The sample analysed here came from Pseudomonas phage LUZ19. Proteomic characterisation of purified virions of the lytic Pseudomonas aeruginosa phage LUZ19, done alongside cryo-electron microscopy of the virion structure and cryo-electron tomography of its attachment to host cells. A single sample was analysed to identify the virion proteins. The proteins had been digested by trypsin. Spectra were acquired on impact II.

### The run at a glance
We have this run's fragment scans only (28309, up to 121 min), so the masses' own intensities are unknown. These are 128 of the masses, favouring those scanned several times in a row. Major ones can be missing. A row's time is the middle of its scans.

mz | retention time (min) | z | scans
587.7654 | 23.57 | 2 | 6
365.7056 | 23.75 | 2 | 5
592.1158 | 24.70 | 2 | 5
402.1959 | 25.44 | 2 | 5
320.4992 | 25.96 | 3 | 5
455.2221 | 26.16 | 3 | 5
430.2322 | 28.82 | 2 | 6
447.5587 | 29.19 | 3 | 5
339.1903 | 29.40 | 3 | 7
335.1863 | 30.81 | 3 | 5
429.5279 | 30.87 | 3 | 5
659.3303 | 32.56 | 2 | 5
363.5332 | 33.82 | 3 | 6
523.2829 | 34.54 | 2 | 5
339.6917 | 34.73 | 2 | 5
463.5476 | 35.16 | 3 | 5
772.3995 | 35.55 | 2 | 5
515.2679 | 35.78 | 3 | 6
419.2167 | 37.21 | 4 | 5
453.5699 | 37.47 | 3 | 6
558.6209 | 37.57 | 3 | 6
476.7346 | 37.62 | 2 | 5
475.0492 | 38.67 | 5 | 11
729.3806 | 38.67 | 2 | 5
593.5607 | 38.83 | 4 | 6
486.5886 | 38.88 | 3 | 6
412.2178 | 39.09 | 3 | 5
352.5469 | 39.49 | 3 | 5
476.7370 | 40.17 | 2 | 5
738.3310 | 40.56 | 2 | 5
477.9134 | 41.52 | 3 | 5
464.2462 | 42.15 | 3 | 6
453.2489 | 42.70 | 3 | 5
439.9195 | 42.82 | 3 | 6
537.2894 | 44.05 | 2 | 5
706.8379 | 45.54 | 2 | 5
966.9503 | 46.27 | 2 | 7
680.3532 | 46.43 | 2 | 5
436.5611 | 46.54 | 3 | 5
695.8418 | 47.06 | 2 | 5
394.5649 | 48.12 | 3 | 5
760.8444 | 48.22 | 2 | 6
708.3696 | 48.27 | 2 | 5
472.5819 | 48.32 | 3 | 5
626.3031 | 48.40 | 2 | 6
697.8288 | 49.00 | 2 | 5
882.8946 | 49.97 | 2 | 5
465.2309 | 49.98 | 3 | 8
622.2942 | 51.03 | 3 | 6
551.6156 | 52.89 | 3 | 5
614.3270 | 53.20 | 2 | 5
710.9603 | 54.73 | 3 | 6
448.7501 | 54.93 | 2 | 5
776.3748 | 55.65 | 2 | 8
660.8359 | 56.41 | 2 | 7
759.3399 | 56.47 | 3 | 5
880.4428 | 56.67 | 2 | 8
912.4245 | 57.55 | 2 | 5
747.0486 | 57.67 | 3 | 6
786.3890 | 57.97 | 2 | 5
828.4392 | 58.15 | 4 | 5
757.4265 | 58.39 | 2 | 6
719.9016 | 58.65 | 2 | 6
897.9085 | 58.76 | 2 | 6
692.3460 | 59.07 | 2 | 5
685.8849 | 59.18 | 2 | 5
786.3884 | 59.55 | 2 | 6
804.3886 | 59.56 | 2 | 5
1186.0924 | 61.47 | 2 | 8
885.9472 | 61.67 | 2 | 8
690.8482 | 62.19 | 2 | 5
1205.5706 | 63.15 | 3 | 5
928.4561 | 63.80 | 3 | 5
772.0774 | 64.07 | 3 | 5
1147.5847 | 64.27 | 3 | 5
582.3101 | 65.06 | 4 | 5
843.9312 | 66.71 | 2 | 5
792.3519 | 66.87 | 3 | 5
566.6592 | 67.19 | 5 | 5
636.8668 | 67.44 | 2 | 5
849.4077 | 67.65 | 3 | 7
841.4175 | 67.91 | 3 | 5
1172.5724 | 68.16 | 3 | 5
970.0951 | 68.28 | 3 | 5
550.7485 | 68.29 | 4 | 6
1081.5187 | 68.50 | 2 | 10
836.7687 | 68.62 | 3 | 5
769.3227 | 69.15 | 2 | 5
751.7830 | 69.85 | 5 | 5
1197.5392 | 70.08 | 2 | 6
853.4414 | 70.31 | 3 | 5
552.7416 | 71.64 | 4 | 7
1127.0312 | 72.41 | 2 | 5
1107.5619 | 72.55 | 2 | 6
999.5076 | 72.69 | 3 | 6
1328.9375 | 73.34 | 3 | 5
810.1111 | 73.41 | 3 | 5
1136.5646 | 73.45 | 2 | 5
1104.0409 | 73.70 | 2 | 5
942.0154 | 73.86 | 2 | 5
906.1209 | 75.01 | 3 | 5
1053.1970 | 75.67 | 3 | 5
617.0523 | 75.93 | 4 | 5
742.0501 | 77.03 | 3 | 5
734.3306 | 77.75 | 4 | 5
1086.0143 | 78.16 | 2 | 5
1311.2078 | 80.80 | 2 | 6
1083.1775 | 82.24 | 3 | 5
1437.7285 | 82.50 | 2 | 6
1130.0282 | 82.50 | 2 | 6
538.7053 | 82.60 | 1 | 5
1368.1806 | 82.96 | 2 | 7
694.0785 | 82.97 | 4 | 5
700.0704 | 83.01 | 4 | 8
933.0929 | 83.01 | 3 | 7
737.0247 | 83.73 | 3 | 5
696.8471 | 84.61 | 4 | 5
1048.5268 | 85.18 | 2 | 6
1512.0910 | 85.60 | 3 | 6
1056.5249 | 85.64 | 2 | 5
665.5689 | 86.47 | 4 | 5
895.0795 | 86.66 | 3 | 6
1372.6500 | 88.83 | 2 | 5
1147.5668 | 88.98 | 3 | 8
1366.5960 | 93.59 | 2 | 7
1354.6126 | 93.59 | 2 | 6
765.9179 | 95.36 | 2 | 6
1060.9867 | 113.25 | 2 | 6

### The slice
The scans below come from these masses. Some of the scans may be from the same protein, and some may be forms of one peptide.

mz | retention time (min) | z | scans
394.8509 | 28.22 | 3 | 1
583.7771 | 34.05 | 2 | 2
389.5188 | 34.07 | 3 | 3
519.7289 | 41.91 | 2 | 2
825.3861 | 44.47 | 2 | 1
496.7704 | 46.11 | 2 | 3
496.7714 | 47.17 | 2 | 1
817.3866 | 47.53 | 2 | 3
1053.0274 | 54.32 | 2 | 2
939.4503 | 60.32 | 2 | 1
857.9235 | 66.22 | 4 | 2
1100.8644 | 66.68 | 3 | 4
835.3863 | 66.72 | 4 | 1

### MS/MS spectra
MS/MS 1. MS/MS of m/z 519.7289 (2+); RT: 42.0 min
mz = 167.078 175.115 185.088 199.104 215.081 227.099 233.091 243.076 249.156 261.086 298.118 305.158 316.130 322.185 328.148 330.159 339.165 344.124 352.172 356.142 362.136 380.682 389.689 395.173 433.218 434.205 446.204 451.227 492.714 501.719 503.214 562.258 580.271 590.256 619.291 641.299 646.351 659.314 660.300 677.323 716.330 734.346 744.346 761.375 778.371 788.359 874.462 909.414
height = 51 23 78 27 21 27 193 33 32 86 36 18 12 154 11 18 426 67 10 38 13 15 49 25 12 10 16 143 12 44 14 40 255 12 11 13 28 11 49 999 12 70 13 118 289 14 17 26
Top candidate: EMTPEEFR
Certainty: 99%
Close rivals: nothing close
Protein: Internal virion protein (gp36, A9J7C3)
Explained peaks:
233.091	a2
243.076	b2-18
261.086	b2
305.158	y2-17
322.185	y2
328.148	TPE internal
330.159	y5-18^2
339.165	y5^2
344.124	b3-18
356.142	PEE internal
362.136	b3
380.682	y6-18^2
389.689	y6^2
433.218	y3-18
434.205	y3-17
446.204	y7-18^2
451.227	y3
503.214	PEEF internal
562.258	y4-18
580.271	y4
659.314	y5-18
660.300	y5-17
677.323	y5
778.371	y6
909.414	y7

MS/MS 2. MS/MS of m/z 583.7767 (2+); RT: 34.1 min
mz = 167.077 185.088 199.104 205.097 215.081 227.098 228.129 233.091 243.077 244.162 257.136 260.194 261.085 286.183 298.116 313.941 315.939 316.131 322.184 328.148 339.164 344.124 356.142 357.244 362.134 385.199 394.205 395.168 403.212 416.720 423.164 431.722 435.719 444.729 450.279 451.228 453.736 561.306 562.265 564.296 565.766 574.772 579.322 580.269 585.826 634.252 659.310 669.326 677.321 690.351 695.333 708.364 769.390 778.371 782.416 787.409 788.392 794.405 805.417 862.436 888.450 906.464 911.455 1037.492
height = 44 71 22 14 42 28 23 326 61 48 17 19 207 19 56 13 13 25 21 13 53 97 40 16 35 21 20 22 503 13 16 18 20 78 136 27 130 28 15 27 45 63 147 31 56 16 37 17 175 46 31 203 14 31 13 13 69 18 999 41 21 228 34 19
Relative to scan 1, this peptide measures about 128.10 Da heavier. Recurring here: that scan's b3. Shifted by that mass, divided by the ion's charge: scan 1's y2 to 450.279 (y3 here), y3 to 579.322 (y4 here), y4 to 708.364 (y5 here), y5 to 805.417 (y6 here), y5^2 to 403.212 (y6^2 here).
Top candidate: EMTPEEFRK
Certainty: 99%
Close rivals: nothing close
Protein: Internal virion protein (gp36, A9J7C3)
Explained peaks:
243.077	b2-18
286.183	y2-17
328.148	TPE internal
344.124	b3-18
356.142	PEE internal
362.134	b3
394.205	y6-18^2
403.212	y6^2
444.729	y7-18^2
450.279	y3
453.736	y7^2
561.306	y4-18
574.772	p-18^2
579.322	y4
659.310	PEEFR internal
690.351	y5-18
708.364	y5
787.409	y6-18
788.392	y6-17
805.417	y6
888.450	y7-18
906.464	y7

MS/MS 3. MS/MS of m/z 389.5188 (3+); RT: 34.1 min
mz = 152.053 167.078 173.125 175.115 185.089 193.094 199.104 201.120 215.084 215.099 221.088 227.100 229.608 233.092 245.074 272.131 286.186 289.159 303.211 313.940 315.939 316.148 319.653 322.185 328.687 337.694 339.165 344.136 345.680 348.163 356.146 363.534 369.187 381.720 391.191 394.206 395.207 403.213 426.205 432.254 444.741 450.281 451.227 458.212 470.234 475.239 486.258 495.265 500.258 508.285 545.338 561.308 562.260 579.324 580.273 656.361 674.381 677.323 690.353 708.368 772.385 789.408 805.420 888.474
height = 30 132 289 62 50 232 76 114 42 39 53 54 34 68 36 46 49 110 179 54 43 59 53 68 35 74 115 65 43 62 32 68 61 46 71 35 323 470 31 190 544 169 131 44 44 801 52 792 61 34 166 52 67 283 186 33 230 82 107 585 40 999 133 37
Same neutral mass as scan 2, at another charge and at about the same time. Shared peaks include scan 2's y3, y4, y5, y6 and y6^2.
Top candidate: EMTPEEFRK
Certainty: 99%
Close rivals: nothing close
Protein: Internal virion protein (gp36, A9J7C3)
Explained peaks:
286.186	y2-17
303.211	y2
345.680	y5-18^2
356.146	PEE internal
394.206	y6-18^2
403.213	y6^2
450.281	y3
561.308	y4-18
562.260	EEFR internal
579.324	y4
690.353	y5-18
708.368	y5
805.420	y6

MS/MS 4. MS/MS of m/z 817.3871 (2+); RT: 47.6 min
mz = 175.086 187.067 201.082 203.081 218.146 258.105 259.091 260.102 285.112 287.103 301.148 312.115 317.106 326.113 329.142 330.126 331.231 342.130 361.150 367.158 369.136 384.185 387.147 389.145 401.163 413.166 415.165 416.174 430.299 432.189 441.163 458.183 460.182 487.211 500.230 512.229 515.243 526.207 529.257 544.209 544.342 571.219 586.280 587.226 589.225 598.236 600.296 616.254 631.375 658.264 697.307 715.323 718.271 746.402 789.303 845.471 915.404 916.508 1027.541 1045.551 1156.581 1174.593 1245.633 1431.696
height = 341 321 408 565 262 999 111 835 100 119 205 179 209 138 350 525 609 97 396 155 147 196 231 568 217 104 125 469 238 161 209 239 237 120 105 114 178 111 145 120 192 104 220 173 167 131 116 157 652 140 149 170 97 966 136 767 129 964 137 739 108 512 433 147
Top candidate: MAGEAEEAVDSNVLAK
Certainty: 99%
Close rivals: nothing close
Protein: Internal virion protein (gp36, A9J7C3)
Explained peaks:
218.146	y2
259.091	EE internal
260.102	b3
301.148	SNV internal
312.115	EAE-18 internal
317.106	DSN internal
329.142	AGEA internal
330.126	EAE internal
331.231	y3
361.150	a4
387.147	GEAE internal
389.145	b4
401.163	AEEA internal
416.174	VDSN internal
430.299	y4
432.189	a5
460.182	b5
544.342	y5
571.219	b6-18
589.225	b6
631.375	y6
718.271	b7
746.402	y7
789.303	b8
845.471	y8
916.508	y9
1027.541	y10-18
1045.551	y10
1156.581	y11-18
1174.593	y11
1245.633	y12
1431.696	y14

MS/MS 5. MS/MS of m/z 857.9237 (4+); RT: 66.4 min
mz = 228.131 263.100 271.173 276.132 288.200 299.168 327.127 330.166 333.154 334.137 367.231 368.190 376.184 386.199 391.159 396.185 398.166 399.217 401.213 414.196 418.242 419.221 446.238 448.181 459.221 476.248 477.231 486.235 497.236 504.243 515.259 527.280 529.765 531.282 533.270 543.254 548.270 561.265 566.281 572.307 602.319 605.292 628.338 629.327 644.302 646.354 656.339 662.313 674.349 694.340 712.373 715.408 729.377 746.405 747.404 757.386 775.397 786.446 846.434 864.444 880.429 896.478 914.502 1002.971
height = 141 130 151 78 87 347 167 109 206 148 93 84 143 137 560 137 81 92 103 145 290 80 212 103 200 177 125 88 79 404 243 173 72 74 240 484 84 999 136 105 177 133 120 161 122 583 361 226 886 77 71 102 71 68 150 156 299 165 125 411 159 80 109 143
Top candidate: KYLSQEATHVLDSTEGMNPNDALQALAQQQK
Certainty: 90%
Close rivals: nothing close
Protein: Internal virion protein (gp36, A9J7C3)
Explained peaks:
386.199	y3-17
529.765	b9^2
531.282	y4
602.319	y5
715.408	y6
786.446	y7
880.429	b16^2
914.502	y8
1002.971	b18^2

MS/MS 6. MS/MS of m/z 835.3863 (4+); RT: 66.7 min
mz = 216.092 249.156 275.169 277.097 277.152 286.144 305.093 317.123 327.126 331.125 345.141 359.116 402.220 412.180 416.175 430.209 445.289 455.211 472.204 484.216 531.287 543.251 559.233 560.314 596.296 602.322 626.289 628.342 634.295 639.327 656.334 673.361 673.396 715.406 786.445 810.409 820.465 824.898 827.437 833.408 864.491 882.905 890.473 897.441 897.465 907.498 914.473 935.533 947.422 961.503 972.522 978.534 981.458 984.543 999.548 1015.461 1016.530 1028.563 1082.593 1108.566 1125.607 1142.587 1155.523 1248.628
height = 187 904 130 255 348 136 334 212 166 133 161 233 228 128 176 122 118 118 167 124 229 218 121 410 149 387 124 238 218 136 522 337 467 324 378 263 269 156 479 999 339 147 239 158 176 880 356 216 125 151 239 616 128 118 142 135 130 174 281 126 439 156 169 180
Top candidate: YLSQEATHVLDSTEGMNPNDALQALAQQQK, carrying a potassium ion in place of a proton (+37.956 Da) at an undetermined site
Certainty: 40%
Close rivals: nothing close
Protein: Internal virion protein (gp36, A9J7C3), if the peptide is right
Explained peaks:
249.156	a2
275.169	y2
277.152	b2
327.126	SQE-18 internal
345.141	SQE internal
416.175	SQEA internal
531.287	y4
602.322	y5
715.406	y6
786.445	y7
882.905	y16^2
897.465	y8-17
947.422	y17^2
1142.587	b10
1155.523	y21^2

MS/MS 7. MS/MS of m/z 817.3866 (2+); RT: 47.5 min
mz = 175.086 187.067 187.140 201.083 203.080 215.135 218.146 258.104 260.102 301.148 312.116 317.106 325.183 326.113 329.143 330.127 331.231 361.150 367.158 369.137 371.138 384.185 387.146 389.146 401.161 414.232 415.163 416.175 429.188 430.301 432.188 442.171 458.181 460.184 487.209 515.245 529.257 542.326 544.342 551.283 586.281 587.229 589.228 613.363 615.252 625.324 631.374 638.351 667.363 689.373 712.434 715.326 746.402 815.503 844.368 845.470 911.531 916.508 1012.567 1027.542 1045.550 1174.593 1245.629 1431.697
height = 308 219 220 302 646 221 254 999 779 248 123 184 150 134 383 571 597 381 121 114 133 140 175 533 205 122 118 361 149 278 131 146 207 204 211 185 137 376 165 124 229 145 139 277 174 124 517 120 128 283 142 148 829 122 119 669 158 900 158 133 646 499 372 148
The same precursor as scan 4 and at about the same time. Recurring here: scan 4's y6, y7, y8, y9, y10, y11, y12 and y14.
Top candidate: MAGEAEEAVDSNVLAK
Certainty: 99%
Close rivals: nothing close
Protein: Internal virion protein (gp36, A9J7C3)
Explained peaks:
218.146	y2
260.102	b3
301.148	SNV internal
312.116	EAE-18 internal
317.106	DSN internal
329.143	AGEA internal
330.127	EAE internal
331.231	y3
371.138	b4-18
389.146	b4
414.232	y8-18^2
416.175	VDSN internal
430.301	y4
432.188	a5
442.171	b5-18
460.184	b5
544.342	y5
589.228	b6
613.363	y6-18
631.374	y6
746.402	y7
845.470	y8
916.508	y9
1027.542	y10-18
1045.550	y10
1174.593	y11
1245.629	y12
1431.697	y14

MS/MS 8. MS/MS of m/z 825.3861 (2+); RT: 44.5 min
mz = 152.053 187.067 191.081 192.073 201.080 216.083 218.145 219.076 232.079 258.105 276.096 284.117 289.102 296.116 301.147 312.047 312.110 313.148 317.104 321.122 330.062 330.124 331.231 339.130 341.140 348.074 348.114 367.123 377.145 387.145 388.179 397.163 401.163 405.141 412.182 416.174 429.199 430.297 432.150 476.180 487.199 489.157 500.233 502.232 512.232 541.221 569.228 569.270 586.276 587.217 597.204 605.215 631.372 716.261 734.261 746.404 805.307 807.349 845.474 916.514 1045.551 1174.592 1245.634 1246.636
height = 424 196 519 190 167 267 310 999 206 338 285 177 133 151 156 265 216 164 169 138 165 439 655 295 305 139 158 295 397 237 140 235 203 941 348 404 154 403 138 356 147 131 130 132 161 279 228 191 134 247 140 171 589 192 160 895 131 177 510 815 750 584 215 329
Against scan 4, this peptide measures about 16.00 Da heavier. Recurring here: scan 4's y4, y6, y7, y8, y9, y10, y11 and y12. Shifted by that mass: scan 4's b3 to 276.096, b4 to 405.141, b5 to 476.180, b6 to 605.215, b7 to 734.261.
Top candidate: M[Oxidation]AGEAEEAVDSNVLAK
Certainty: 99%
Close rivals: nothing close
Protein: Internal virion protein (gp36, A9J7C3)
Explained peaks:
219.076	b2
276.096	b3
301.147	SNV internal
331.231	y3
377.145	a4
401.163	AEEA internal
405.141	b4
412.182	b5-64
416.174	VDSN internal
429.199	EEAV internal
430.297	y4
476.180	b5
541.221	b6-64
587.217	b6-18
605.215	b6
631.372	y6
716.261	b7-18
734.261	b7
746.404	y7
805.307	b8
845.474	y8
916.514	y9
1045.551	y10
1174.592	y11
1245.634	y12
1246.636	y12+i

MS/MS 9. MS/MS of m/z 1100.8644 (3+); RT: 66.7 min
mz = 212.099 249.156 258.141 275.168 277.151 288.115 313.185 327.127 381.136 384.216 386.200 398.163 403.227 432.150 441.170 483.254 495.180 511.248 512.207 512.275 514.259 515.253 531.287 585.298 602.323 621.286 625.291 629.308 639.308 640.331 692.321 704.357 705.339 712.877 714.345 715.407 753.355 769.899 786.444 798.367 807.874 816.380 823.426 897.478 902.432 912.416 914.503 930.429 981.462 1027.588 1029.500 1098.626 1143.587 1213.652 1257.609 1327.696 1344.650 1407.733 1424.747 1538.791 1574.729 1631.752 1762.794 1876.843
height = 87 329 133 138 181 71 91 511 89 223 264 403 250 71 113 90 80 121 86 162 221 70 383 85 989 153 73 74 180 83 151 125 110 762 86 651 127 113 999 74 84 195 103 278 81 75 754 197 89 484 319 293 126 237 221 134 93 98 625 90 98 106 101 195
Relative to scan 5, the neutral mass is about 128.09 Da lighter. Shared peaks include that scan's y4, y5, y6, y7 and y8. Moved by the same mass, divided by the ion's charge: that scan's b16^2 to 816.380 (b15^2 here).
Top candidate: YLSQEATHVLDSTEGMNPNDALQALAQQQK
Certainty: 99%
Close rivals: nothing close
Protein: Internal virion protein (gp36, A9J7C3)
Explained peaks:
249.156	a2
258.141	y2-17
275.168	y2
277.151	b2
313.185	ALQ internal
327.127	PND internal
386.200	y3-17
403.227	y3
441.170	NPND internal
511.248	PNDAL internal
514.259	y4-17
515.253	b9^2
531.287	y4
585.298	y5-17
602.323	y5
621.286	b5
629.308	b11^2
639.308	PNDALQ internal
692.321	b6
704.357	y13-17^2
712.877	y13^2
714.345	b13-18^2
715.407	y6
769.899	y14^2
786.444	y7
807.874	b15-17^2
816.380	b15^2
897.478	y8-17
902.432	a8
912.416	b8-18
914.503	y8
930.429	b8
1027.588	y9
1029.500	b9
1098.626	y10
1213.652	y11
1257.609	b11
1327.696	y12
1344.650	b12
1407.733	y13-17
1424.747	y13
1538.791	y14
1574.729	b14
1631.752	b15
1762.794	b16
1876.843	b17

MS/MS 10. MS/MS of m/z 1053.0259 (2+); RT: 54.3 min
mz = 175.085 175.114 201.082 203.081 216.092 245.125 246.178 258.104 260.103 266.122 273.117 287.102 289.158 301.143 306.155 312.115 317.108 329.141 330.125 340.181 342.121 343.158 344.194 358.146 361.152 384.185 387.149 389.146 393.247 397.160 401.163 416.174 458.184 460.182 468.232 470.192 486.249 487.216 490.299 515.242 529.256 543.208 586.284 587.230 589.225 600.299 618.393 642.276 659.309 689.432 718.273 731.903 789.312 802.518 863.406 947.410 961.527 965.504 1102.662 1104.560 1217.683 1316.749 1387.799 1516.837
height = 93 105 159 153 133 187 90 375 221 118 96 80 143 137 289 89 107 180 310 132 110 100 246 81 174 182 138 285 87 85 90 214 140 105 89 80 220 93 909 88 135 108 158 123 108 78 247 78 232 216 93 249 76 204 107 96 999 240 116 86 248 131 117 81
Compared with scan 4, the neutral mass is about 471.28 Da heavier. Shared peaks include that scan's b3, b4, b5, b6, b7 and b8. Shifted by that mass: scan 4's y2 to 689.432 (y6 here), y3 to 802.518 (y7 here), y6 to 1102.662 (y10 here), y7 to 1217.683 (y11 here), y8 to 1316.749 (y12 here).
Top candidate: MAGEAEEAVDSNVLAKPFVK
Certainty: 99%
Close rivals: nothing close
Protein: Internal virion protein (gp36, A9J7C3)
Explained peaks:
203.081	b2
246.178	y2
260.103	b3
312.115	EAE-18 internal
317.108	DSN internal
329.141	AGEA internal
330.125	EAE internal
344.194	PFV internal
361.152	a4
387.149	GEAE internal
389.146	b4
393.247	y3
401.163	AEEA internal
416.174	VDSN internal
460.182	b5
490.299	y4
589.225	b6
618.393	y5
689.432	y6
718.273	b7
789.312	b8
802.518	y7
1102.662	y10
1217.683	y11
1316.749	y12
1387.799	y13
1516.837	y14

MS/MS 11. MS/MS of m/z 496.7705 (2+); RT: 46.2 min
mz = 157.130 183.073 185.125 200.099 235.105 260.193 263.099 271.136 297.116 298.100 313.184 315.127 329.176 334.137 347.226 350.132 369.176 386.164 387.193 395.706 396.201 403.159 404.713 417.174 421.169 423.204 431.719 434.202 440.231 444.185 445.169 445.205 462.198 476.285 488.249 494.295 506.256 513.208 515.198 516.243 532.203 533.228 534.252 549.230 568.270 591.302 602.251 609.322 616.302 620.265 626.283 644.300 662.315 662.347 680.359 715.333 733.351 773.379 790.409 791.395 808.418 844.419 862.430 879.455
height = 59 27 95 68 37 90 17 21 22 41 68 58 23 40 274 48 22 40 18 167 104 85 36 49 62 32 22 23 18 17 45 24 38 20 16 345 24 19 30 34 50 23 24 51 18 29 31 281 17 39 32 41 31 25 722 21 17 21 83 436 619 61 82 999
Top candidate: IAQADFSLK
Certainty: 99%
Close rivals: nothing close
Protein: Internal virion protein (gp36, A9J7C3)
Explained peaks:
235.105	FS internal
260.193	y2
313.184	b3
315.127	QAD internal
334.137	ADF internal
347.226	y3
350.132	DFS internal
386.164	AQAD internal
395.706	y7-18^2
396.201	y7-17^2
404.713	y7^2
421.169	ADFS internal
431.719	y8-17^2
440.231	y8^2
462.198	QADF internal
476.285	y4-18
494.295	y4
609.322	y5
662.347	y6-18
680.359	y6
715.333	b7-18
733.351	b7
790.409	y7-18
791.395	y7-17
808.418	y7
862.430	y8-17
879.455	y8

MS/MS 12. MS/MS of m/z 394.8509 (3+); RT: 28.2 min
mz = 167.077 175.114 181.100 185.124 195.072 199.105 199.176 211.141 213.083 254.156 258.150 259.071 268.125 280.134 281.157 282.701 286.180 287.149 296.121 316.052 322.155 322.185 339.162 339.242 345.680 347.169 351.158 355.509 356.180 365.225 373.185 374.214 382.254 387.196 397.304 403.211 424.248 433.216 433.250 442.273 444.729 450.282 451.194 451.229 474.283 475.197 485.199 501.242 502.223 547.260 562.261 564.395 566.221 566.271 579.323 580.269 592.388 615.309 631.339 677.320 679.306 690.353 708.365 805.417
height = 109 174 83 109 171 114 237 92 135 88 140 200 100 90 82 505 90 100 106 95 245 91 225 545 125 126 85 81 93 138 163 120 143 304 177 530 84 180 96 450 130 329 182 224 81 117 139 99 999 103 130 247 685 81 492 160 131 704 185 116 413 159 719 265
Against scan 2, this peptide measures about 15.99 Da heavier. The peaks in common include that scan's y3, y4, y5, y6 and y6^2.
Top candidate: EM[Oxidation]TPEEFRK
Certainty: 98%
Close rivals: nothing close
Protein: Internal virion protein (gp36, A9J7C3)
Explained peaks:
259.071	b2-18
281.157	y4-18^2
345.680	y5-18^2
403.211	y6^2
433.216	EFR internal
433.250	y3-17
444.729	y7-18^2
450.282	y3
562.261	EEFR internal
579.323	y4
690.353	y5-18
708.365	y5
805.417	y6

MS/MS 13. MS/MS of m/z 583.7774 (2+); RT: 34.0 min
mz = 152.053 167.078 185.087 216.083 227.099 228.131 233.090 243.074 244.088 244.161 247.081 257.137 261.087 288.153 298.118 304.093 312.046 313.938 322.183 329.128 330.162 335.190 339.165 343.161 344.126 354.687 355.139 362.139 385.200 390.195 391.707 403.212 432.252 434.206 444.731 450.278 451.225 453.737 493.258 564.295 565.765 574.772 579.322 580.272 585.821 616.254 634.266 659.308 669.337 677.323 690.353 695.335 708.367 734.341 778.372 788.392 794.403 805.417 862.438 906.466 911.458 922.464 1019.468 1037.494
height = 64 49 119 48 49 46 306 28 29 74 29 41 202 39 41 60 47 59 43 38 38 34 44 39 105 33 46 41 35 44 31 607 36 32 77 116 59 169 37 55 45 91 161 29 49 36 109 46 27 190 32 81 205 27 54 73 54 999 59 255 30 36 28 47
Same precursor as scan 2 and at about the same time. Shared peaks include scan 2's b3, y3, y4, y5, y6, y6^2, y7 and y7^2.
Top candidate: EMTPEEFRK
Certainty: 99%
Close rivals: nothing close
Protein: Internal virion protein (gp36, A9J7C3)
Explained peaks:
261.087	b2
344.126	b3-18
354.687	y5^2
362.139	b3
403.212	y6^2
444.731	y7-18^2
450.278	y3
453.737	y7^2
574.772	p-18^2
579.322	y4
659.308	PEEFR internal
690.353	y5-18
708.367	y5
788.392	y6-17
805.417	y6
906.466	y7
1037.494	y8

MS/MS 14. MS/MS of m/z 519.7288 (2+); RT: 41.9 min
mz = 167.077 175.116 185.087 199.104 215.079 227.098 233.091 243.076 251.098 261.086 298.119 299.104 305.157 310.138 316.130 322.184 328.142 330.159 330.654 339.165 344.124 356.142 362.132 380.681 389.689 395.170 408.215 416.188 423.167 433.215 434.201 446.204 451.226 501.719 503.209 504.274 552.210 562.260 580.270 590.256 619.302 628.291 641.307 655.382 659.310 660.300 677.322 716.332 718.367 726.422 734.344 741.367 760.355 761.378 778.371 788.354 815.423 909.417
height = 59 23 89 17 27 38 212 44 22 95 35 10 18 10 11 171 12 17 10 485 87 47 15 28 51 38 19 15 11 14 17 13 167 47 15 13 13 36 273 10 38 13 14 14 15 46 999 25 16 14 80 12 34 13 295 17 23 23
Same precursor as scan 1 and at about the same time. Recurring here: scan 1's y2, y3, y4, y5, y5^2, y6, y6^2 and y7.
Top candidate: EMTPEEFR
Certainty: 99%
Close rivals: nothing close
Protein: Internal virion protein (gp36, A9J7C3)
Explained peaks:
175.116	y1
233.091	a2
243.076	b2-18
261.086	b2
305.157	y2-17
322.184	y2
330.159	y5-18^2
330.654	y5-17^2
339.165	y5^2
344.124	b3-18
356.142	PEE internal
362.132	b3
380.681	y6-18^2
389.689	y6^2
433.215	y3-18
434.201	y3-17
446.204	y7-18^2
451.226	y3
503.209	PEEF internal
562.260	y4-18
580.270	y4
659.310	y5-18
660.300	y5-17
677.322	y5
760.355	y6-18
778.371	y6
909.417	y7

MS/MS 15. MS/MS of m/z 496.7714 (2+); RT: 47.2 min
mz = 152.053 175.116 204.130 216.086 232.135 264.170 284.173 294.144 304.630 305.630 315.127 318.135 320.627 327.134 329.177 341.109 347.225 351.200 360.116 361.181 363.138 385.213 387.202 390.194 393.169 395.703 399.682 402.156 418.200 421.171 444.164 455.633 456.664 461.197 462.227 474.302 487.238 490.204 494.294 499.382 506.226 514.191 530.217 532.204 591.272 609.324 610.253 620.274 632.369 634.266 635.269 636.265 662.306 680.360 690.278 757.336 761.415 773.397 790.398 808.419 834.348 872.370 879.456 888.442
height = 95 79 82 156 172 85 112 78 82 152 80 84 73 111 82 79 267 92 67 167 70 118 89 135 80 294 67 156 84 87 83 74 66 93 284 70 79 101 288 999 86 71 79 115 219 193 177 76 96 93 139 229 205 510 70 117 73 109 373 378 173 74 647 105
The same precursor as scan 11. Recurring here: scan 11's y3, y4, y5, y6, y7 and y8.
Top candidate: IAQADFSLK
Certainty: 99%
Close rivals: nothing close
Protein: Internal virion protein (gp36, A9J7C3)
Explained peaks:
315.127	QAD internal
347.225	y3
421.171	ADFS internal
494.294	y4
609.324	y5
680.360	y6
808.419	y7
879.456	y8

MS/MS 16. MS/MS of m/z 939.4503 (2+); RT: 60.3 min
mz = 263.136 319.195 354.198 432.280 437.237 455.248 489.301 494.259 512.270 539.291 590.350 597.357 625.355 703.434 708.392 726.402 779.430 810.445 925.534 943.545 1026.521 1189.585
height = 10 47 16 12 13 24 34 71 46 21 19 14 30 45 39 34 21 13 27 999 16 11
Top candidate: MAGEAEEAVDSNVLAKPF
Certainty: 45%
Close rivals: nothing close
Protein: Internal virion protein (gp36, A9J7C3), if the peptide is right
Explained peaks:
263.136	y2

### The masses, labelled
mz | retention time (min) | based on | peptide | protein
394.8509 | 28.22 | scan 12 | EM[Oxidation]TPEEFRK | gp36
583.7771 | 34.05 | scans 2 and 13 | EMTPEEFRK | gp36
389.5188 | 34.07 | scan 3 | EMTPEEFRK | gp36
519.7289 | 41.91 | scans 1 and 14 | EMTPEEFR | gp36
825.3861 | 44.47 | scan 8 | M[Oxidation]AGEAEEAVDSNVLAK | gp36
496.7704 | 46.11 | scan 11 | IAQADFSLK | gp36
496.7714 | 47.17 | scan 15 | IAQADFSLK | gp36
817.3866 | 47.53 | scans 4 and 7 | MAGEAEEAVDSNVLAK | gp36
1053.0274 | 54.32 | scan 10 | MAGEAEEAVDSNVLAKPFVK | gp36
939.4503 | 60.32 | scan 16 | MAGEAEEAVDSNVLAKPF (only a guess) | gp36, if the peptide is right
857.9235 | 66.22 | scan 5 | KYLSQEATHVLDSTEGMNPNDALQALAQQQK | gp36
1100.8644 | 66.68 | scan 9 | YLSQEATHVLDSTEGMNPNDALQALAQQQK | gp36
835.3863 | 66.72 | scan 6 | YLSQEATHVLDSTEGMNPNDALQALAQQQK and a potassium ion in place of a proton (+37.956 Da), position not fixed by the fragments (only a guess) | gp36, if the peptide is right

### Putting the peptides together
- Scans 1, 2, 3, 4, 5, 7, 8, 9, 10, 11, 12, 13, 14 and 15: 7 peptides of Internal virion protein (gp36, A9J7C3). These scans cover residues 78-97, 107-115 and 126-164 of its 898 residues. Scans 6 and 16 may belong here too.